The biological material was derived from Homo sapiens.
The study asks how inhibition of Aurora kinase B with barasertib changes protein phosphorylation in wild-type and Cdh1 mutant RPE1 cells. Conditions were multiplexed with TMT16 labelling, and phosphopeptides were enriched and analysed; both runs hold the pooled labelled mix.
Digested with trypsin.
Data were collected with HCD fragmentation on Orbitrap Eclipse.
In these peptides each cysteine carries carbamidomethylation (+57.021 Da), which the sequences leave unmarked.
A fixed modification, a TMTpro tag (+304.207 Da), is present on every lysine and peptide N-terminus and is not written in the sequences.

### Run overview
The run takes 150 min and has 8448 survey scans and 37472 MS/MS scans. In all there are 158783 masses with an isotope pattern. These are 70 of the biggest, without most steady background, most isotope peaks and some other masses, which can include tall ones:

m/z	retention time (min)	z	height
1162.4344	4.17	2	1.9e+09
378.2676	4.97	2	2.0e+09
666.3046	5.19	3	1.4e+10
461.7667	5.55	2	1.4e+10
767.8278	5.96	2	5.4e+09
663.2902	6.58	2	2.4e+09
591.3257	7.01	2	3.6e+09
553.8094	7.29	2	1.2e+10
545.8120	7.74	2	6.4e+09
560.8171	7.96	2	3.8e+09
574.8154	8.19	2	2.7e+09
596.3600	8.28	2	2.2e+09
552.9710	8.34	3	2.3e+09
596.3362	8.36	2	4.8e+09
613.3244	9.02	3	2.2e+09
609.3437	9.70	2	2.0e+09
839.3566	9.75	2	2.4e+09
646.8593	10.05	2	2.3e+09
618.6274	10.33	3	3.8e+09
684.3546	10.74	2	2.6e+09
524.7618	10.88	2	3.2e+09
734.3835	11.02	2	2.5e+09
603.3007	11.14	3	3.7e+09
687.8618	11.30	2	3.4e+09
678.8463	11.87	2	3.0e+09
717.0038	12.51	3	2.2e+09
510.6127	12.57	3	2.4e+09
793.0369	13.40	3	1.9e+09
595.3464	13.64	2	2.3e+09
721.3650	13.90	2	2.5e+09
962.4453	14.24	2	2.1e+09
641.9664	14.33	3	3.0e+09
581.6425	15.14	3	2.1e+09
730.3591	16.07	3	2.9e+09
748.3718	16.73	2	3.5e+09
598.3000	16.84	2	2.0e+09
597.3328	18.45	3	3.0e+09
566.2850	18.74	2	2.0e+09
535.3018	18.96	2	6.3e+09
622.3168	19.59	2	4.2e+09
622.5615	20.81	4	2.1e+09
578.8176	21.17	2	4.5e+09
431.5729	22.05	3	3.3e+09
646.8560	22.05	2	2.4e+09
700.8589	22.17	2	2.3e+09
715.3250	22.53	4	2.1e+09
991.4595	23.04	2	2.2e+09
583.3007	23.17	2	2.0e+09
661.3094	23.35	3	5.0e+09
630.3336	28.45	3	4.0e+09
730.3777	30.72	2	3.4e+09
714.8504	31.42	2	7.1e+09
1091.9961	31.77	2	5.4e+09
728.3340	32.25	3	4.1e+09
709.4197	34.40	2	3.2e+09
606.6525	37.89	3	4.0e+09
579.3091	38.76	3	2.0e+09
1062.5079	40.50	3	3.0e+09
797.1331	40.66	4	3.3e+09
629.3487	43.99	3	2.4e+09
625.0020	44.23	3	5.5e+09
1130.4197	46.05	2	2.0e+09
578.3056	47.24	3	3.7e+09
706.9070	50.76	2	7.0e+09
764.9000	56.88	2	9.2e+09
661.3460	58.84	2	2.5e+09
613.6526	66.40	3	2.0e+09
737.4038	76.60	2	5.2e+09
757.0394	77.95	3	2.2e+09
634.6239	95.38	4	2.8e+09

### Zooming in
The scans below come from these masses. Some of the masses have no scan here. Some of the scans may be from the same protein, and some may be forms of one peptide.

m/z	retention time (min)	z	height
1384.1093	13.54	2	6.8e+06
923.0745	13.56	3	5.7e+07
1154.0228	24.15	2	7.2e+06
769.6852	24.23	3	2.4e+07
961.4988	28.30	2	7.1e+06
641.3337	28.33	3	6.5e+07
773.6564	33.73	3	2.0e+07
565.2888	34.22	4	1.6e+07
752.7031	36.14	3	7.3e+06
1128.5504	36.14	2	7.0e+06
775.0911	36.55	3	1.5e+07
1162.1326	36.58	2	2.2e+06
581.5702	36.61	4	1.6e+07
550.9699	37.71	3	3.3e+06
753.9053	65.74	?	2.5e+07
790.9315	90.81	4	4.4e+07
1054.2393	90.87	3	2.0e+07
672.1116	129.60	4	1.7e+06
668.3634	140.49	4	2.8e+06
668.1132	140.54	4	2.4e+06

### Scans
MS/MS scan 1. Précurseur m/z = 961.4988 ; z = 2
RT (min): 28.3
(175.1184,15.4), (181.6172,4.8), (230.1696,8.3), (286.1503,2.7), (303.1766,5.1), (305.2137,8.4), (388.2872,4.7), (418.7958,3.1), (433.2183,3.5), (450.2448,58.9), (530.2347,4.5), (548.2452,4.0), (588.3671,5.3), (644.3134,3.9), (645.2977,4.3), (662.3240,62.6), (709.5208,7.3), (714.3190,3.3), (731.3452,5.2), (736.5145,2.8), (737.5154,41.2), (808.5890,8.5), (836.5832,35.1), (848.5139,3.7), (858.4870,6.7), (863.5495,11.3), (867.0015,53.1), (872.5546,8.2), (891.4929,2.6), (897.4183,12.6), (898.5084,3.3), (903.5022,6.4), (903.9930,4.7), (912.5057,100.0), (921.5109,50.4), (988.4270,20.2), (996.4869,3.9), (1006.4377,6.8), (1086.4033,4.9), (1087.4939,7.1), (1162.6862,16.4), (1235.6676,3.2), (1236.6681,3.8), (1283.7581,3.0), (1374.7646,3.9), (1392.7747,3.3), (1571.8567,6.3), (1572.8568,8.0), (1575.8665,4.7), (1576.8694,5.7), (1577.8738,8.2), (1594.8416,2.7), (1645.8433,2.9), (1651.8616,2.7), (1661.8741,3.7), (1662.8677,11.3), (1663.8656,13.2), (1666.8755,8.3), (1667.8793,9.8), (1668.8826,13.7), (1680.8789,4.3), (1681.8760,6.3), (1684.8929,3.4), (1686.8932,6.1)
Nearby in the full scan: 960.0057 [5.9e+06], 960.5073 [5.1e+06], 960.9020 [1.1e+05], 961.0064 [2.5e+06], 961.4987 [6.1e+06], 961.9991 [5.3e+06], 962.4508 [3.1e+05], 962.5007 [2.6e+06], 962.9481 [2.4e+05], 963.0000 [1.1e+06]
Fragment assignments: y1 at 175.1184 | y2 at 303.1766 | y3 at 450.2448 | y5 at 662.3240 | y8 at 1086.4033 | b1 at 737.5154 | b2 at 836.5832 | y2-NH3 at 286.1503 | y3-NH3 at 433.2183 | y4-NH3 at 548.2452 | y5-H2O at 644.3134 | y5-NH3 at 645.2977 | y6-H3PO4 at 731.3452 | y8-H3PO4 at 988.4270 | y9-H3PO4 at 1087.4939 | b5-H3PO4 at 1162.6862 | b7-H3PO4 at 1374.7646 | a1 at 709.5208 | a2 at 808.5890 | precursor-H3PO4^2+ at 912.5057 | tag ion at 305.2137
Sequence: KVPCS[Phospho]PDFQR - 0.99
From: Very large A-kinase anchor protein (CRYBG3, Q68DQ2)

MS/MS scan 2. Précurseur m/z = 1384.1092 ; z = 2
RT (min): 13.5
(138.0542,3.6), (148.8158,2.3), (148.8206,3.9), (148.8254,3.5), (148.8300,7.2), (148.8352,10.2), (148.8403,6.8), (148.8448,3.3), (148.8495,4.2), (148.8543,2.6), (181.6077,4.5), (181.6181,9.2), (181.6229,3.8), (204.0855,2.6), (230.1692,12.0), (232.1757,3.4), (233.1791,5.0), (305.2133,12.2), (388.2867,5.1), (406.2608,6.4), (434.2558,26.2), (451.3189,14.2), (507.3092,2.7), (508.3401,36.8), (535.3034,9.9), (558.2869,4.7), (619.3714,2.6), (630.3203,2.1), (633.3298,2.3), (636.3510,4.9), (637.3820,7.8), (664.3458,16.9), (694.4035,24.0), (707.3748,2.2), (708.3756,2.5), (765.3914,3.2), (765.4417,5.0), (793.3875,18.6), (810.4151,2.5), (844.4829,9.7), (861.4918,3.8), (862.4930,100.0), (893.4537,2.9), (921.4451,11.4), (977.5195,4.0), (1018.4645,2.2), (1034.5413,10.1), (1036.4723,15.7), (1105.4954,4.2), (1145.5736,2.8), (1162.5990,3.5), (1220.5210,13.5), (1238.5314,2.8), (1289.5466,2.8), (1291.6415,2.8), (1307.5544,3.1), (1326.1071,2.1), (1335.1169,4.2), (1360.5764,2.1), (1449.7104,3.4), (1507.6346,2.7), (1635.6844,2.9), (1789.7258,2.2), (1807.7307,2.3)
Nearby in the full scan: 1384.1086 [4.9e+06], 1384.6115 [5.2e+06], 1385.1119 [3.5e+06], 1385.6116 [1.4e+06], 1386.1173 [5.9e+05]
Fragment assignments: y1 at 451.3189 | y2 at 508.3401 | y3 at 637.3820 | y4 at 694.4035 | y5 at 765.4417 | y6 at 862.4930 | y7 at 977.5195 | y8 at 1034.5413 | y9 at 1162.5990 | y10 at 1291.6415 | y12 at 1449.7104 | b1 at 434.2558 | b2 at 535.3034 | b3 at 664.3458 | b4 at 793.3875 | b5 at 921.4451 | b6 at 1036.4723 | y3-H2O at 619.3714 | y6-H2O at 844.4829 | y9-NH3 at 1145.5736 | b6-H2O at 1018.4645 | b7-H3PO4 at 1105.4954 | b8-H3PO4 at 1220.5210 | b9-H3PO4 at 1307.5544 | b11-H3PO4 at 1507.6346 | b12-H3PO4 at 1635.6844 | b14-H3PO4 at 1807.7307 | a1 at 406.2608 | a2 at 507.3092 | a3 at 636.3510 | a4 at 765.3914 | a5 at 893.4537 | precursor-H3PO4^2+ at 1335.1169 | tag ion at 305.2133
Sequence: ETEEQDS[Phospho]DSAEQGDPAGEGK - 0.80; ETEEQDSDS[Phospho]AEQGDPAGEGK - 0.20
Same sequence; the site is what is uncertain.
From: Tripartite motif-containing protein 16 (TRIM16, O95361)

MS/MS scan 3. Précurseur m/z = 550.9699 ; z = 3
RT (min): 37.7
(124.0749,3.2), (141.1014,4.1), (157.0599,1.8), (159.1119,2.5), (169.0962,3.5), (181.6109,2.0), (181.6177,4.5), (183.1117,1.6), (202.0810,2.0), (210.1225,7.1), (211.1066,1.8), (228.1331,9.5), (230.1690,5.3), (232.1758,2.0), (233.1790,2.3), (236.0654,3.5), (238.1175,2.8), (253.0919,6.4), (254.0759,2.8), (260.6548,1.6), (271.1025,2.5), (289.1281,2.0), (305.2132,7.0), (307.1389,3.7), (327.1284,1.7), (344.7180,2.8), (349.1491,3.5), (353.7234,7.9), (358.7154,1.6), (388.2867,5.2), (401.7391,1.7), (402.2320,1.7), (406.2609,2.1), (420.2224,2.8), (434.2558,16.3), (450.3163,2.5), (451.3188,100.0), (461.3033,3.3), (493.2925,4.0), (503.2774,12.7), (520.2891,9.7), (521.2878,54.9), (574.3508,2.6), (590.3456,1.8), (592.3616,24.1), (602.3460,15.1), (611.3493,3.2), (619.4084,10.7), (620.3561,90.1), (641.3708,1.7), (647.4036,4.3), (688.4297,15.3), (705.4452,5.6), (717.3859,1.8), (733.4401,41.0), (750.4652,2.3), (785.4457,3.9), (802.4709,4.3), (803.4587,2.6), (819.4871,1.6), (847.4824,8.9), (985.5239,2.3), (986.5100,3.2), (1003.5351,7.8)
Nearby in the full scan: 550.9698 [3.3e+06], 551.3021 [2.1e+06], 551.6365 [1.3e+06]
Fragment assignments: y1 at 451.3188 | y3 at 717.3859 | b1 at 434.2558 | b2 at 521.2878 | b3 at 620.3561 | b4 at 733.4401 | b5 at 847.4824 | y3-H3PO4 at 619.4084 | y4-H3PO4^2+ at 353.7234 | b2-H2O at 503.2774 | b3-H2O at 602.3460 | b7-H3PO4 at 1003.5351 | a1 at 406.2609 | a2 at 493.2925 | a3 at 592.3616 | a4 at 705.4452 | a5 at 819.4871 | internal-NS at 202.0810 | internal-LN at 228.1331 | tag ion at 305.2132
Sequence: ESVLNSS[Phospho]VK - 0.95
From: CAP-Gly domain-containing linker protein 2 (CLIP2, Q9UDT6)

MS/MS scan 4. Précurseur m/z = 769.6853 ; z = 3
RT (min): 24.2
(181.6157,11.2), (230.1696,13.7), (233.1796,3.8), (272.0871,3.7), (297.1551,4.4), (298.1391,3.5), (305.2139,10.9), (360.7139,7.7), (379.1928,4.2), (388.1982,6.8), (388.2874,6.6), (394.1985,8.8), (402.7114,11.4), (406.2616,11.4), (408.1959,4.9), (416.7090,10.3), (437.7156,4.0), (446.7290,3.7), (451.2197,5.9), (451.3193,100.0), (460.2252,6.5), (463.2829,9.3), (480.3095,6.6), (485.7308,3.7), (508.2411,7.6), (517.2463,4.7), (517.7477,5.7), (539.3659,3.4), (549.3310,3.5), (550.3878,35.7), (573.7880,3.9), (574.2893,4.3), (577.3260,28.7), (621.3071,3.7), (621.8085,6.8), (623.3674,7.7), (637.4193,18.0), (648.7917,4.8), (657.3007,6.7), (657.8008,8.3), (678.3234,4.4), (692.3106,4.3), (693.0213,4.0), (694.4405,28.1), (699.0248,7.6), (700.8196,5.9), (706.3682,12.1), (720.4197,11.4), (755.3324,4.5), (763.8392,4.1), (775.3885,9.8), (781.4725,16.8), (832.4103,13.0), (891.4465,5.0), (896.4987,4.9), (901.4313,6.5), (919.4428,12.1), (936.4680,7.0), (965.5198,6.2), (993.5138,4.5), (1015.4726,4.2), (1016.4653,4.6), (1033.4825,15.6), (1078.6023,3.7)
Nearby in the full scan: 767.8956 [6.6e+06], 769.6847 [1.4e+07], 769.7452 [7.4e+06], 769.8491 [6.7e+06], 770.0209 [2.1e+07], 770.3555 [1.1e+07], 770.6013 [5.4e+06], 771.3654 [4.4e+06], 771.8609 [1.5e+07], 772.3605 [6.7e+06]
Fragment assignments: y1 at 451.3193 | y2 at 550.3878 | y3 at 637.4193 | y4 at 694.4405 | y5 at 781.4725 | y6 at 896.4987 | b1 at 406.2616 | b2 at 463.2829 | b3 at 577.3260 | b4 at 706.3682 | y7-H3PO4 at 965.5198 | y8-H3PO4 at 1078.6023 | b5-H3PO4 at 775.3885 | b6-H3PO4 at 832.4103 | b7-H3PO4 at 919.4428 | b8-H3PO4 at 1033.4825 | a3 at 549.3310 | tag ion at 305.2139
Sequence: TGNES[Phospho]GSNLS[Phospho]DSGSVK - 0.98
From: CAP-Gly domain-containing linker protein 2 (CLIP2, Q9UDT6)

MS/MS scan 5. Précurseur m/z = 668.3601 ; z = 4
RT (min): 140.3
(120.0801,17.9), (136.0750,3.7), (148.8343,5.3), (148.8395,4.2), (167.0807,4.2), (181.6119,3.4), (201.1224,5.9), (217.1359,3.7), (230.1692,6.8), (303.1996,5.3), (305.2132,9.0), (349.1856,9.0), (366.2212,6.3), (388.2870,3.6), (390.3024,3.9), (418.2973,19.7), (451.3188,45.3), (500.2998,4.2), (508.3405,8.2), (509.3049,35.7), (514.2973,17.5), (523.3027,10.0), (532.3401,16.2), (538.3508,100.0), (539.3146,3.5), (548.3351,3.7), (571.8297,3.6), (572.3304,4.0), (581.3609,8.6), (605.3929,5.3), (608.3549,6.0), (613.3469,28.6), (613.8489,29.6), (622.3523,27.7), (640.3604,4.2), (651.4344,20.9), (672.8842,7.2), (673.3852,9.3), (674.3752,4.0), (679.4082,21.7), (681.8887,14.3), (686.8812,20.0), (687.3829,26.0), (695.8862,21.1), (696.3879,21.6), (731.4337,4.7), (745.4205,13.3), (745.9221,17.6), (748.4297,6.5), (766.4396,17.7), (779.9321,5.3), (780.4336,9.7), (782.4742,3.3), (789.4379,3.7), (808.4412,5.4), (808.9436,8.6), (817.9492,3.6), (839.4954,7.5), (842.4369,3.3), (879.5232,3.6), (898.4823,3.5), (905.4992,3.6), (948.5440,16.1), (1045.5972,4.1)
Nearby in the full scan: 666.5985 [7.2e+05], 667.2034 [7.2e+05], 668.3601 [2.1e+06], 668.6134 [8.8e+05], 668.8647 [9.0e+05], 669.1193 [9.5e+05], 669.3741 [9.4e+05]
Fragment assignments: y1 at 451.3188 | y2 at 538.3508 | y3 at 651.4344 | y4 at 782.4742 | y5 at 839.4954 | b1 at 418.2973 | b2 at 532.3401 | b3 at 679.4082 | b4 at 766.4396 | b5 at 879.5232 | b4-H2O at 748.4297 | b6-H3PO4 at 948.5440 | b7-H3PO4 at 1045.5972 | a1 at 390.3024 | F immonium at 120.0801 | tag ion at 305.2132
Sequence: LNFSIS[Phospho]PPTFVSGVGMLSK isolated at M+1 - 0.90
From: Very large A-kinase anchor protein (CRYBG3, Q68DQ2)

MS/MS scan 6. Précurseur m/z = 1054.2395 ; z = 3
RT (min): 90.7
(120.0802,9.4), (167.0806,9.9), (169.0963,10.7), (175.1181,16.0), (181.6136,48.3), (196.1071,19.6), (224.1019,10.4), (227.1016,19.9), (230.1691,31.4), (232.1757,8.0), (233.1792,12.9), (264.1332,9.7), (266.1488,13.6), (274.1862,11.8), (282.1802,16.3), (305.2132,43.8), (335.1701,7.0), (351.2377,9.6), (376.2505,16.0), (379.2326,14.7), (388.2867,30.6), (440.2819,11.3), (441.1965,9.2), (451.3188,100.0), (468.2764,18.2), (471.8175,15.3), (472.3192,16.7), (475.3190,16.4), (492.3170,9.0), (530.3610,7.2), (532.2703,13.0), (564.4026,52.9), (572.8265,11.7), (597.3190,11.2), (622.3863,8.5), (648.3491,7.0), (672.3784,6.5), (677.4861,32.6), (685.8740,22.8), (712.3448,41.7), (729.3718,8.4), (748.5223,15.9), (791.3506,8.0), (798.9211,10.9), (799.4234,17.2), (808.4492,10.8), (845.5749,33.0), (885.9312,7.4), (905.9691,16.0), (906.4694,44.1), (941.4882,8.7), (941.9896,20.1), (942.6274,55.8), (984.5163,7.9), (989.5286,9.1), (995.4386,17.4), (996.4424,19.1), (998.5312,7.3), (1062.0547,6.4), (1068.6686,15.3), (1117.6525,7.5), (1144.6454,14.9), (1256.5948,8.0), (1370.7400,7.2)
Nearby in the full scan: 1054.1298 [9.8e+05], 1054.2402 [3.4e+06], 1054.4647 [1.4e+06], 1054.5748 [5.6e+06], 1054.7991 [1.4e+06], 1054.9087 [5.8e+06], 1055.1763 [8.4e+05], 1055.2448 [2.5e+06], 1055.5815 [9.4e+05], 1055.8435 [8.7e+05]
Fragment assignments: y1 at 451.3188 | y2 at 564.4026 | y3 at 677.4861 | y4 at 748.5223 | y5 at 845.5749 | y6 at 942.6274 | y6^2+ at 471.8175 | b1 at 468.2764 | b2 at 597.3190 | b3 at 712.3448 | b4 at 1144.6454 | b4^2+ at 572.8265 | b6 at 1370.7400 | b6^2+ at 685.8740 | b8^2+ at 798.9211 | b10^2+ at 905.9691 | b11^2+ at 941.4882 | y8-H3PO4 at 1068.6686 | a1 at 440.2819 | internal-PA at 169.0963 | internal-PE at 227.1016 | internal-PPA at 266.1488 | internal-PAL at 282.1802 | internal-PPAL at 379.2326 | internal-PEVD at 441.1965 | internal-PPALL at 492.3170 | internal-KP at 530.3610 | tag ion at 305.2132 | y6^2+ M+1 at 472.3192 | b8^2+ M+1 at 799.4234
Sequence: YEDKPEPEVDALGS[Phospho]PPALLK - 0.99
From: Very large A-kinase anchor protein (CRYBG3, Q68DQ2)

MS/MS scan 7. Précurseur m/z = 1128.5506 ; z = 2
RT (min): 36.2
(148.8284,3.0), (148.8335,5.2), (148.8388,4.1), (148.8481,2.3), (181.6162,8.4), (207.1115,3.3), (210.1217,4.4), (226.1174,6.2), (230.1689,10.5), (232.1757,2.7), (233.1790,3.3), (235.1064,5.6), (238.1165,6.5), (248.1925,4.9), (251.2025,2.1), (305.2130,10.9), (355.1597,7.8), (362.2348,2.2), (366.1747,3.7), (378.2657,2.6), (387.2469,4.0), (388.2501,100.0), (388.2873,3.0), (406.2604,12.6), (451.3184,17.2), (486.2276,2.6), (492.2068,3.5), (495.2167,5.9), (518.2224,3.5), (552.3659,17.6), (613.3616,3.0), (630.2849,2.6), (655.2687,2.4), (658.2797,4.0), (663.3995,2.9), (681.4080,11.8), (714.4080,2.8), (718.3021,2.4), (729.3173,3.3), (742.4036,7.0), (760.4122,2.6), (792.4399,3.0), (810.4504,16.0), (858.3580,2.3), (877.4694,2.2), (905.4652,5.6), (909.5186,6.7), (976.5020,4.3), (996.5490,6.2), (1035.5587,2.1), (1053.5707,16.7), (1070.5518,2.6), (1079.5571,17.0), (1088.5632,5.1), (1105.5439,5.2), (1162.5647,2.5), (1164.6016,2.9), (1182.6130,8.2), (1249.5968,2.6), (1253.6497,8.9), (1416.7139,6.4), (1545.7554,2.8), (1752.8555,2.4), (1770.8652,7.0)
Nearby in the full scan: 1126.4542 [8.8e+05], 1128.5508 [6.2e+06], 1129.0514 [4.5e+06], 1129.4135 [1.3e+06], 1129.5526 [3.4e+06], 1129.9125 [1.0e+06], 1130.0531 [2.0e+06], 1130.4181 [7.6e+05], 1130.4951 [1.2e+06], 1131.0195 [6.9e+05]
Fragment assignments: y1 at 451.3184 | y2 at 552.3659 | y3 at 681.4080 | y4 at 810.4504 | y5 at 909.5186 | y6 at 996.5490 | y7 at 1053.5707 | y8 at 1182.6130 | y9 at 1253.6497 | y10 at 1416.7139 | y11 at 1545.7554 | y13 at 1770.8652 | b1 at 486.2276 | y3-H2O at 663.3995 | y4-H2O at 792.4399 | y7-H2O at 1035.5587 | y8-H2O at 1164.6016 | y13-H2O at 1752.8555 | b3-H3PO4 at 613.3616 | b4-H3PO4 at 742.4036 | b5-H3PO4 at 905.4652 | b6-H3PO4 at 976.5020 | b7-H3PO4 at 1105.5439 | b8-H3PO4 at 1162.5647 | b9-H3PO4 at 1249.5968 | precursor-H3PO4^2+ at 1079.5571 | internal-YA-CO at 207.1115 | internal-PQ at 226.1174 | internal-YA at 235.1064 | internal-PQE at 355.1597 | internal-QEYA at 492.2068 | internal-PQEY at 518.2224 | internal-PQEYAE at 718.3021 | tag ion at 305.2130
Sequence: T[Phospho]PQEYAEGSVEETK - 0.99
From: Very large A-kinase anchor protein (CRYBG3, Q68DQ2)

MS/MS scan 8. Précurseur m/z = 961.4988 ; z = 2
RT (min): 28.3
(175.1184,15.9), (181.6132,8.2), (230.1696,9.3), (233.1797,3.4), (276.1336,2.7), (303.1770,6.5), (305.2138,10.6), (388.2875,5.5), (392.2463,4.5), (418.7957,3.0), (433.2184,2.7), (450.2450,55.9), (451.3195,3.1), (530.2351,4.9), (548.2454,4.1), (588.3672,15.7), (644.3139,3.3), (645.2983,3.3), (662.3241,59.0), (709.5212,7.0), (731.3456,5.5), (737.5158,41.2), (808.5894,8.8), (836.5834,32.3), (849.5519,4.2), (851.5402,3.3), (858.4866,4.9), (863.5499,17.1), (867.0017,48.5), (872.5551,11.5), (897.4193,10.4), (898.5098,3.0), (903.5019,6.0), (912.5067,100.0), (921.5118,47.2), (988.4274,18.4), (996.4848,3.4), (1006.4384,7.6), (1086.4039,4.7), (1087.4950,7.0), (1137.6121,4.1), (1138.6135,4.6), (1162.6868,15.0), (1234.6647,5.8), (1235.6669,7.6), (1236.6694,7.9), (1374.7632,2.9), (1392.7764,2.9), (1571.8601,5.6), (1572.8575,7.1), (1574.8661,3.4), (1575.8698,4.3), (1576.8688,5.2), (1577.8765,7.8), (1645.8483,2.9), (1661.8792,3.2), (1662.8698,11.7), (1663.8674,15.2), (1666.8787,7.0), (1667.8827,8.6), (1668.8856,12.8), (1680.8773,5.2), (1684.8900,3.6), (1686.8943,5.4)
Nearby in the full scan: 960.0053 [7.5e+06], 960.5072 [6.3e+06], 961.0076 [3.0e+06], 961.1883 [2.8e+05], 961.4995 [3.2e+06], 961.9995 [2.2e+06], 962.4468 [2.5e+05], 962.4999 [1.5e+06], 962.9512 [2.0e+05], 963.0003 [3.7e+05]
The same precursor as scan 1 and at about the same time. Recurring here: that scan's b1, b2, y1, y2, y3, y5 and y8.
Fragment assignments: y1 at 175.1184 | y2 at 303.1770 | y3 at 450.2450 | y5 at 662.3241 | y8 at 1086.4039 | b1 at 737.5158 | b2 at 836.5834 | y3-NH3 at 433.2184 | y4-NH3 at 548.2454 | y5-H2O at 644.3139 | y5-NH3 at 645.2983 | y6-H3PO4 at 731.3456 | y8-H3PO4 at 988.4274 | y9-H3PO4 at 1087.4950 | b5-H3PO4 at 1162.6868 | b7-H3PO4 at 1374.7632 | a1 at 709.5212 | a2 at 808.5894 | precursor-H3PO4^2+ at 912.5067 | internal-FQ at 276.1336 | tag ion at 305.2138
Sequence: KVPCS[Phospho]PDFQR - 0.99
From: Very large A-kinase anchor protein (CRYBG3, Q68DQ2)

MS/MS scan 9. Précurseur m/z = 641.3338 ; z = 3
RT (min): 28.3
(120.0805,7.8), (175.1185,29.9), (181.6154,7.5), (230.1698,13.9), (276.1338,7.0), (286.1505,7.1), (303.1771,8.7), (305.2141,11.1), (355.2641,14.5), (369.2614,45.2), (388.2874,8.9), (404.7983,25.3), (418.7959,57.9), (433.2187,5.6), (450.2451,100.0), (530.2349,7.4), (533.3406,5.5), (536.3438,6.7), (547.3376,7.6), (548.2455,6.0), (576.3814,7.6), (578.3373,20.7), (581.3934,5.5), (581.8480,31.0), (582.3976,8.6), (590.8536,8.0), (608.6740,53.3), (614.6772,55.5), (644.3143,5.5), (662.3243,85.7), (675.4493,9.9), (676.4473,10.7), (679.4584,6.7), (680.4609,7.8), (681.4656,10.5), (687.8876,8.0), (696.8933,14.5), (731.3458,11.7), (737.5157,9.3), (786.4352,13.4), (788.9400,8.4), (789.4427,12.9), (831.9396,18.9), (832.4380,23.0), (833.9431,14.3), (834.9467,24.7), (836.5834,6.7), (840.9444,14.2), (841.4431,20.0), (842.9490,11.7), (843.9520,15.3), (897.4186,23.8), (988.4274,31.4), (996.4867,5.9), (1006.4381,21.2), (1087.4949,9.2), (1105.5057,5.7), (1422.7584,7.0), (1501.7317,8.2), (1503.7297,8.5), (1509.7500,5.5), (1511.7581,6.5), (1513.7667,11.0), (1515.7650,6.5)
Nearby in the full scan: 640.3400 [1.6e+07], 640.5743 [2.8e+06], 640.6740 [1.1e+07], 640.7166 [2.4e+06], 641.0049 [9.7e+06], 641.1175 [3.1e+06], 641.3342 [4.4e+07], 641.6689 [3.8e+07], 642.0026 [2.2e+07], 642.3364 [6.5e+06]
Same neutral mass as scan 1, in a different charge state and at about the same time. The peaks in common include scan 1's b1, b2, y1, y2, y3 and y5.
Fragment assignments: y1 at 175.1185 | y2 at 303.1771 | y3 at 450.2451 | y5 at 662.3243 | b1 at 737.5157 | b1^2+ at 369.2614 | b2 at 836.5834 | b2^2+ at 418.7959 | b4^2+ at 547.3376 | y2-NH3 at 286.1505 | y3-NH3 at 433.2187 | y4-NH3 at 548.2455 | y5-H2O at 644.3143 | y6-H3PO4 at 731.3458 | y8-H3PO4 at 988.4274 | y9-H3PO4 at 1087.4949 | b5-H3PO4^2+ at 581.8480 | b7-H3PO4^2+ at 687.8876 | precursor-H3PO4^3+ at 608.6740 | internal-FQ at 276.1338 | F immonium at 120.0805 | tag ion at 305.2141
Sequence: KVPCS[Phospho]PDFQR - 0.99
From: Very large A-kinase anchor protein (CRYBG3, Q68DQ2)

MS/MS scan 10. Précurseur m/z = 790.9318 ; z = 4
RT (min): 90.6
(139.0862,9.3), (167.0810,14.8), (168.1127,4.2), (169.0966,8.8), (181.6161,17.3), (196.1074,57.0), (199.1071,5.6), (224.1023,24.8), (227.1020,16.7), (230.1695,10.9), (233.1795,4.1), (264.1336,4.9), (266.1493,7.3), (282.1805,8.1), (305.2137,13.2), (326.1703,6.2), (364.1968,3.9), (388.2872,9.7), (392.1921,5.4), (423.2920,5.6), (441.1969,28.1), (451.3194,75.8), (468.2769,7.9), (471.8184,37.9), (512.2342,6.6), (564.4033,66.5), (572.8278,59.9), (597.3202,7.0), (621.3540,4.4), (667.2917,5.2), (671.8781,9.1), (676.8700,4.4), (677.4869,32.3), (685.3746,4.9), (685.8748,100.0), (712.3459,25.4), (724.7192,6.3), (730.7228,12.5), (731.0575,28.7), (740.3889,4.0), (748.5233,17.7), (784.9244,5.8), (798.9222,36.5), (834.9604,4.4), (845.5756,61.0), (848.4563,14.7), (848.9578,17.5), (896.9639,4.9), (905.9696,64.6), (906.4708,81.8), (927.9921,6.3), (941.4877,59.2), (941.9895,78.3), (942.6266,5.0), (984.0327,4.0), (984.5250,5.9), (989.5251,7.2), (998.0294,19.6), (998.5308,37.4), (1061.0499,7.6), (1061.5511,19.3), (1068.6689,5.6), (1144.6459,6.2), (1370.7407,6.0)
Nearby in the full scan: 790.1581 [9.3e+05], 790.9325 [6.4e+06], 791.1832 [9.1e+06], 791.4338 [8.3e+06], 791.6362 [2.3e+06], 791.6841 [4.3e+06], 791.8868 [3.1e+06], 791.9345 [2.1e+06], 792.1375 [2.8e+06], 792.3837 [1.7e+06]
The same neutral mass as scan 6, in a different charge state and at about the same time. The peaks in common include scan 6's b11^2+, y1, y2, y3, y4, y5, y6 and y6^2+.
Fragment assignments: y1 at 451.3194 | y2 at 564.4033 | y3 at 677.4869 | y4 at 748.5233 | y5 at 845.5756 | y5^2+ at 423.2920 | y6 at 942.6266 | y6^2+ at 471.8184 | b1 at 468.2769 | b2 at 597.3202 | b3 at 712.3459 | b4 at 1144.6459 | b4^2+ at 572.8278 | b5^2+ at 621.3540 | b6 at 1370.7407 | b6^2+ at 685.8748 | b8^2+ at 798.9222 | b9^2+ at 848.4563 | b10^2+ at 905.9696 | b11^2+ at 941.4877 | b12^2+ at 998.0294 | y8-H3PO4 at 1068.6689 | b6-H2O^2+ at 676.8700 | b10-H2O^2+ at 896.9639 | b12-NH3^2+ at 989.5251 | b14-H3PO4^2+ at 1061.0499 | internal-PA at 169.0966 | internal-PE-CO at 199.1071 | internal-PE at 227.1020 | internal-PPA at 266.1493 | internal-PAL at 282.1805 | internal-PEV at 326.1703 | internal-PEVD at 441.1969 | internal-PEVDA at 512.2342 | internal-PEPEVD at 667.2917 | tag ion at 305.2137 | b9^2+ M+1 at 848.9578 | b10^2+ M+1 at 906.4708 | b11^2+ M+1 at 941.9895 | b12^2+ M+1 at 998.5308
Sequence: YEDKPEPEVDALGS[Phospho]PPALLK - 0.99
From: Very large A-kinase anchor protein (CRYBG3, Q68DQ2)

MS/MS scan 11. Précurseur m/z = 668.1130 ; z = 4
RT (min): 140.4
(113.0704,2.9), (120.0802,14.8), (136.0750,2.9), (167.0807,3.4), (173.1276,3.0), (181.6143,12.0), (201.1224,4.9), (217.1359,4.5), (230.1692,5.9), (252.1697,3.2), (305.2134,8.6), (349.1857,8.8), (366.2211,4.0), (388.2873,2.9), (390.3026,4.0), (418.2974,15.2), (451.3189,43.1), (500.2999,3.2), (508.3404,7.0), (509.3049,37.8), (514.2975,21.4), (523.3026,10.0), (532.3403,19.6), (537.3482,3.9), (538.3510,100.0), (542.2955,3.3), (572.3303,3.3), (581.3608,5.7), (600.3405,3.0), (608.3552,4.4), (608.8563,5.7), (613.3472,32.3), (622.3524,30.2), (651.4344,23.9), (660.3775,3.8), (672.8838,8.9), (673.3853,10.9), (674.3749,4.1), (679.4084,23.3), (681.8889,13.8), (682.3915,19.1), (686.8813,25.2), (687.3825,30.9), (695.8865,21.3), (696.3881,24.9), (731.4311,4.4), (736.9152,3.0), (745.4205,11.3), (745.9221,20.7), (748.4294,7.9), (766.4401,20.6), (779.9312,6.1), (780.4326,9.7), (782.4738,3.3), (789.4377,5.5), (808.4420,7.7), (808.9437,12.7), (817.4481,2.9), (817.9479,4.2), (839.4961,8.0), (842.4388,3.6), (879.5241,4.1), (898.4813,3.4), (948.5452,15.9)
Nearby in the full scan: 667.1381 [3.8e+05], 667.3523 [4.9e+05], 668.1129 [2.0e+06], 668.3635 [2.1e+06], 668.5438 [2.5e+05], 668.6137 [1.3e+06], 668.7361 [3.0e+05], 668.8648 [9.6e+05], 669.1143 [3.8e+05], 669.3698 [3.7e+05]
Fragment assignments: y1 at 451.3189 | y2 at 538.3510 | y3 at 651.4344 | y4 at 782.4738 | y5 at 839.4961 | b1 at 418.2974 | b2 at 532.3403 | b3 at 679.4084 | b4 at 766.4401 | b5 at 879.5241 | b4-H2O at 748.4294 | b6-H3PO4 at 948.5452 | a1 at 390.3026 | internal-PPTFV at 542.2955 | F immonium at 120.0802 | tag ion at 305.2134
Sequence: LNFSIS[Phospho]PPTFVSGVGMLSK - 0.99
From: Very large A-kinase anchor protein (CRYBG3, Q68DQ2)

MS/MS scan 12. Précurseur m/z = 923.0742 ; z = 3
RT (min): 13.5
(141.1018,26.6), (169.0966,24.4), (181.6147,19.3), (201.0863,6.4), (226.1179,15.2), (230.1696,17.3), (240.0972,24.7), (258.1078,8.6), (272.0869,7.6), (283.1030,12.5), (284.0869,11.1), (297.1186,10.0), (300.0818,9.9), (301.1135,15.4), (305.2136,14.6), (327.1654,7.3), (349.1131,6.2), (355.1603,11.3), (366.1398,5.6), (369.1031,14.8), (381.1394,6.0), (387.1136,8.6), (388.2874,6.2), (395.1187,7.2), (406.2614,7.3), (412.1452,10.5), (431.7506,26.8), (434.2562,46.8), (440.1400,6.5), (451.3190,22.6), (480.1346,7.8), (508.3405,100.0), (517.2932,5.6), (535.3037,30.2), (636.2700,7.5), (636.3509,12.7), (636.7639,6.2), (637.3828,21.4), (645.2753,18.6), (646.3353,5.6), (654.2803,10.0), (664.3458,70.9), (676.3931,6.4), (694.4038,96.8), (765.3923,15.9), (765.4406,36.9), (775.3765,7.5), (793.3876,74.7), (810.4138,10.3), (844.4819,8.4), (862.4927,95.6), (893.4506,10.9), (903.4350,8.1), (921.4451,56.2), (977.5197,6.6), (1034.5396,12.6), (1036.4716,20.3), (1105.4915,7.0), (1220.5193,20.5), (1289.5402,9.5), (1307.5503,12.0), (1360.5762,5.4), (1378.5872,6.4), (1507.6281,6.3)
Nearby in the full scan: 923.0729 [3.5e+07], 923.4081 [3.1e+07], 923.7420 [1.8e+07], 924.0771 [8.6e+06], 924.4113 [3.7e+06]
Fragment assignments: y1 at 451.3190 | y2 at 508.3405 | y3 at 637.3828 | y4 at 694.4038 | y5 at 765.4406 | y6 at 862.4927 | y6^2+ at 431.7506 | y7 at 977.5197 | y8 at 1034.5396 | b1 at 434.2562 | b2 at 535.3037 | b3 at 664.3458 | b4 at 793.3876 | b5 at 921.4451 | b6 at 1036.4716 | y4-H2O at 676.3931 | y6-H2O at 844.4819 | b2-H2O at 517.2932 | b4-H2O at 775.3765 | b5-H2O at 903.4350 | b7-H3PO4 at 1105.4915 | b8-H3PO4 at 1220.5193 | b9-H3PO4 at 1307.5503 | b10-H3PO4 at 1378.5872 | b11-H3PO4 at 1507.6281 | a1 at 406.2614 | a3 at 636.3509 | a4 at 765.3923 | a5 at 893.4506 | internal-PA-CO at 141.1018 | internal-PA at 169.0966 | internal-AE at 201.0863 | internal-PAG at 226.1179 | internal-EQ-H2O at 240.0972 | internal-EQ at 258.1078 | internal-QGD at 301.1135 | internal-PAGE at 355.1603 | tag ion at 305.2136
Sequence: ETEEQDS[Phospho]DSAEQGDPAGEGK - 0.80; ETEEQDSDS[Phospho]AEQGDPAGEGK - 0.20
Same sequence; the site is what is uncertain.
From: Tripartite motif-containing protein 16 (TRIM16, O95361)

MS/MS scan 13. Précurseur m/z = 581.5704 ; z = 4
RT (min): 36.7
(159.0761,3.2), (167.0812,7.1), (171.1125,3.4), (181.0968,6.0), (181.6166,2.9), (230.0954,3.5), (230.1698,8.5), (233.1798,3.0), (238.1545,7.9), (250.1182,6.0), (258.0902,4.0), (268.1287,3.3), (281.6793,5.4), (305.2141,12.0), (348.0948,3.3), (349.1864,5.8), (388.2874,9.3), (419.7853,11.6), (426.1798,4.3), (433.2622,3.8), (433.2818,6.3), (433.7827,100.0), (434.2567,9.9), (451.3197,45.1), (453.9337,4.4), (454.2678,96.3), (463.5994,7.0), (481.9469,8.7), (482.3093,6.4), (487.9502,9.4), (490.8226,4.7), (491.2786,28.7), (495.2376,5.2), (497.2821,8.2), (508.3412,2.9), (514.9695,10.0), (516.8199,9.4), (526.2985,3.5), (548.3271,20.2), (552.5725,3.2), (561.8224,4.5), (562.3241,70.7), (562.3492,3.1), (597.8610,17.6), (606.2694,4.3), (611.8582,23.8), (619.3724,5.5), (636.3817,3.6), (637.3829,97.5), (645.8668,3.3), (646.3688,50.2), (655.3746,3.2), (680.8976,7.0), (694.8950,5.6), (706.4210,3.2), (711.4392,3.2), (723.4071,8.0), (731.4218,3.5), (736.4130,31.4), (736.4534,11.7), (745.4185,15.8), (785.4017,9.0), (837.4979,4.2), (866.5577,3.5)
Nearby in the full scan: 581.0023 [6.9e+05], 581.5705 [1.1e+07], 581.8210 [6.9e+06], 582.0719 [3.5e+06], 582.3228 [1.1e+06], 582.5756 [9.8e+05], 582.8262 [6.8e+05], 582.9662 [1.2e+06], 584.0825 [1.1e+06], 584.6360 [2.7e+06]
Fragment assignments: y1 at 451.3197 | y3 at 637.3829 | y4 at 736.4534 | y5 at 837.4979 | b1 at 434.2567 | b2 at 866.5577 | b2^2+ at 433.7827 | b3^2+ at 482.3093 | b4^2+ at 562.3241 | b5^2+ at 611.8582 | y2-H2O at 562.3492 | y2-H2O^2+ at 281.6793 | y3-H2O at 619.3724 | b6-H3PO4^2+ at 646.3688 | b7-H3PO4^2+ at 694.8950 | b8-H3PO4^2+ at 745.4185 | b8-H2O^2+ at 785.4017 | internal-PC-CO at 230.0954 | internal-PC at 258.0902 | tag ion at 305.2141
Sequence: EKPCVS[Phospho]PTVGEK - 0.99
From: Very large A-kinase anchor protein (CRYBG3, Q68DQ2)

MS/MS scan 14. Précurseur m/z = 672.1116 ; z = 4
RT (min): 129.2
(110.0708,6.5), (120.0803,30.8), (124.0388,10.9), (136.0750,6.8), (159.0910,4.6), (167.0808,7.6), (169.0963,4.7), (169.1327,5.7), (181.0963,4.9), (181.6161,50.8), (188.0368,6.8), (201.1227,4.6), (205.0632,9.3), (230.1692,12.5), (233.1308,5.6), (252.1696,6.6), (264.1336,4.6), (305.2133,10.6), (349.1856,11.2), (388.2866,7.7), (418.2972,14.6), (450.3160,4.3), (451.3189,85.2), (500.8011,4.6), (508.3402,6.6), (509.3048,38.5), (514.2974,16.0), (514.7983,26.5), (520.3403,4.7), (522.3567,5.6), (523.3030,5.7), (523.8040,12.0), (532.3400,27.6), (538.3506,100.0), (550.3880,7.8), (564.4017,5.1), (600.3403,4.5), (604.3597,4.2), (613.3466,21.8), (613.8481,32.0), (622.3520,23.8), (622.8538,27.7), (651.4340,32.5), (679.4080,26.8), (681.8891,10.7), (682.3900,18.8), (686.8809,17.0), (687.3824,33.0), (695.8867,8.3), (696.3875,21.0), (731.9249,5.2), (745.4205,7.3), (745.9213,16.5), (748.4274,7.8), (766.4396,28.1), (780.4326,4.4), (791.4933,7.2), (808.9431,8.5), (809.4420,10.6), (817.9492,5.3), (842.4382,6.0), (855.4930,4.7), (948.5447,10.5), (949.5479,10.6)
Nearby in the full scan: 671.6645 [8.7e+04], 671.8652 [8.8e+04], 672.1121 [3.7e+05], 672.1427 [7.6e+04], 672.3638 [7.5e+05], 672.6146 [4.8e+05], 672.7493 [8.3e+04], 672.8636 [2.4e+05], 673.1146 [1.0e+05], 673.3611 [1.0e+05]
Relative to scan 11, this peptide measures about 15.99 Da heavier. Recurring here: that scan's b1, b2, b3, b4, y1, y2 and y3. Moved by the same mass: that scan's y5 to 855.4930.
Fragment assignments: y1 at 451.3189 | y2 at 538.3506 | y3 at 651.4340 | y5 at 855.4930 | b1 at 418.2972 | b2 at 532.3400 | b3 at 679.4080 | b4 at 766.4396 | y2-H2O at 520.3403 | y5-CH4SO at 791.4933 | b4-H2O at 748.4274 | b6-H3PO4 at 948.5447 | F immonium at 120.0803 | tag ion at 305.2133 | b6-H3PO4 M+1 at 949.5479
Sequence: LNFSIS[Phospho]PPTFVSGVGM[Oxidation]LSK - 0.98
From: Very large A-kinase anchor protein (CRYBG3, Q68DQ2)

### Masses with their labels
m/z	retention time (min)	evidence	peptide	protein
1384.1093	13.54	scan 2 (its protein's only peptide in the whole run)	ETEEQDS[Phospho]DSAEQGDPAGEGK (site uncertain)	TRIM16 (rests on one peptide)
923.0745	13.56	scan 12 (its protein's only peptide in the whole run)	ETEEQDS[Phospho]DSAEQGDPAGEGK (site uncertain)	TRIM16 (rests on one peptide)
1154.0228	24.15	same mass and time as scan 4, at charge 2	TGNES[Phospho]GSNLS[Phospho]DSGSVK	CLIP2
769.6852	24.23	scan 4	TGNES[Phospho]GSNLS[Phospho]DSGSVK	CLIP2
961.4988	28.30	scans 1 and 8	KVPCS[Phospho]PDFQR	CRYBG3
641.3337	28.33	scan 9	KVPCS[Phospho]PDFQR	CRYBG3
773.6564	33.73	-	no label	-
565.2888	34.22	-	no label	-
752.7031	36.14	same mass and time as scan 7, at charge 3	T[Phospho]PQEYAEGSVEETK	CRYBG3
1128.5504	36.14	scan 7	T[Phospho]PQEYAEGSVEETK	CRYBG3
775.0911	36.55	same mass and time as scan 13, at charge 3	EKPCVS[Phospho]PTVGEK	CRYBG3
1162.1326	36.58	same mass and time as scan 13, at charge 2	EKPCVS[Phospho]PTVGEK	CRYBG3
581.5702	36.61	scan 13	EKPCVS[Phospho]PTVGEK	CRYBG3
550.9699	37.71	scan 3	ESVLNSS[Phospho]VK	CLIP2
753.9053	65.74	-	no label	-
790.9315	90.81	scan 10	YEDKPEPEVDALGS[Phospho]PPALLK	CRYBG3
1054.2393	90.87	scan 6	YEDKPEPEVDALGS[Phospho]PPALLK	CRYBG3
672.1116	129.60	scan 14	LNFSIS[Phospho]PPTFVSGVGM[Oxidation]LSK	CRYBG3
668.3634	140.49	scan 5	LNFSIS[Phospho]PPTFVSGVGMLSK isolated at M+1	CRYBG3
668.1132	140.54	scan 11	LNFSIS[Phospho]PPTFVSGVGMLSK	CRYBG3

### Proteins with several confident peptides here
- Scans 1, 5, 6, 7, 8, 9, 10, 11, 13 and 14: 5 peptides of Very large A-kinase anchor protein (CRYBG3, Q68DQ2). These scans cover residues 391-400, 650-668, 918-937, 1275-1286 and 1895-1908 of its 2970 residues.
- Scans 3 and 4: 2 peptides of CAP-Gly domain-containing linker protein 2 (CLIP2, Q9UDT6). These scans cover residues 189-213 of its 1046 residues.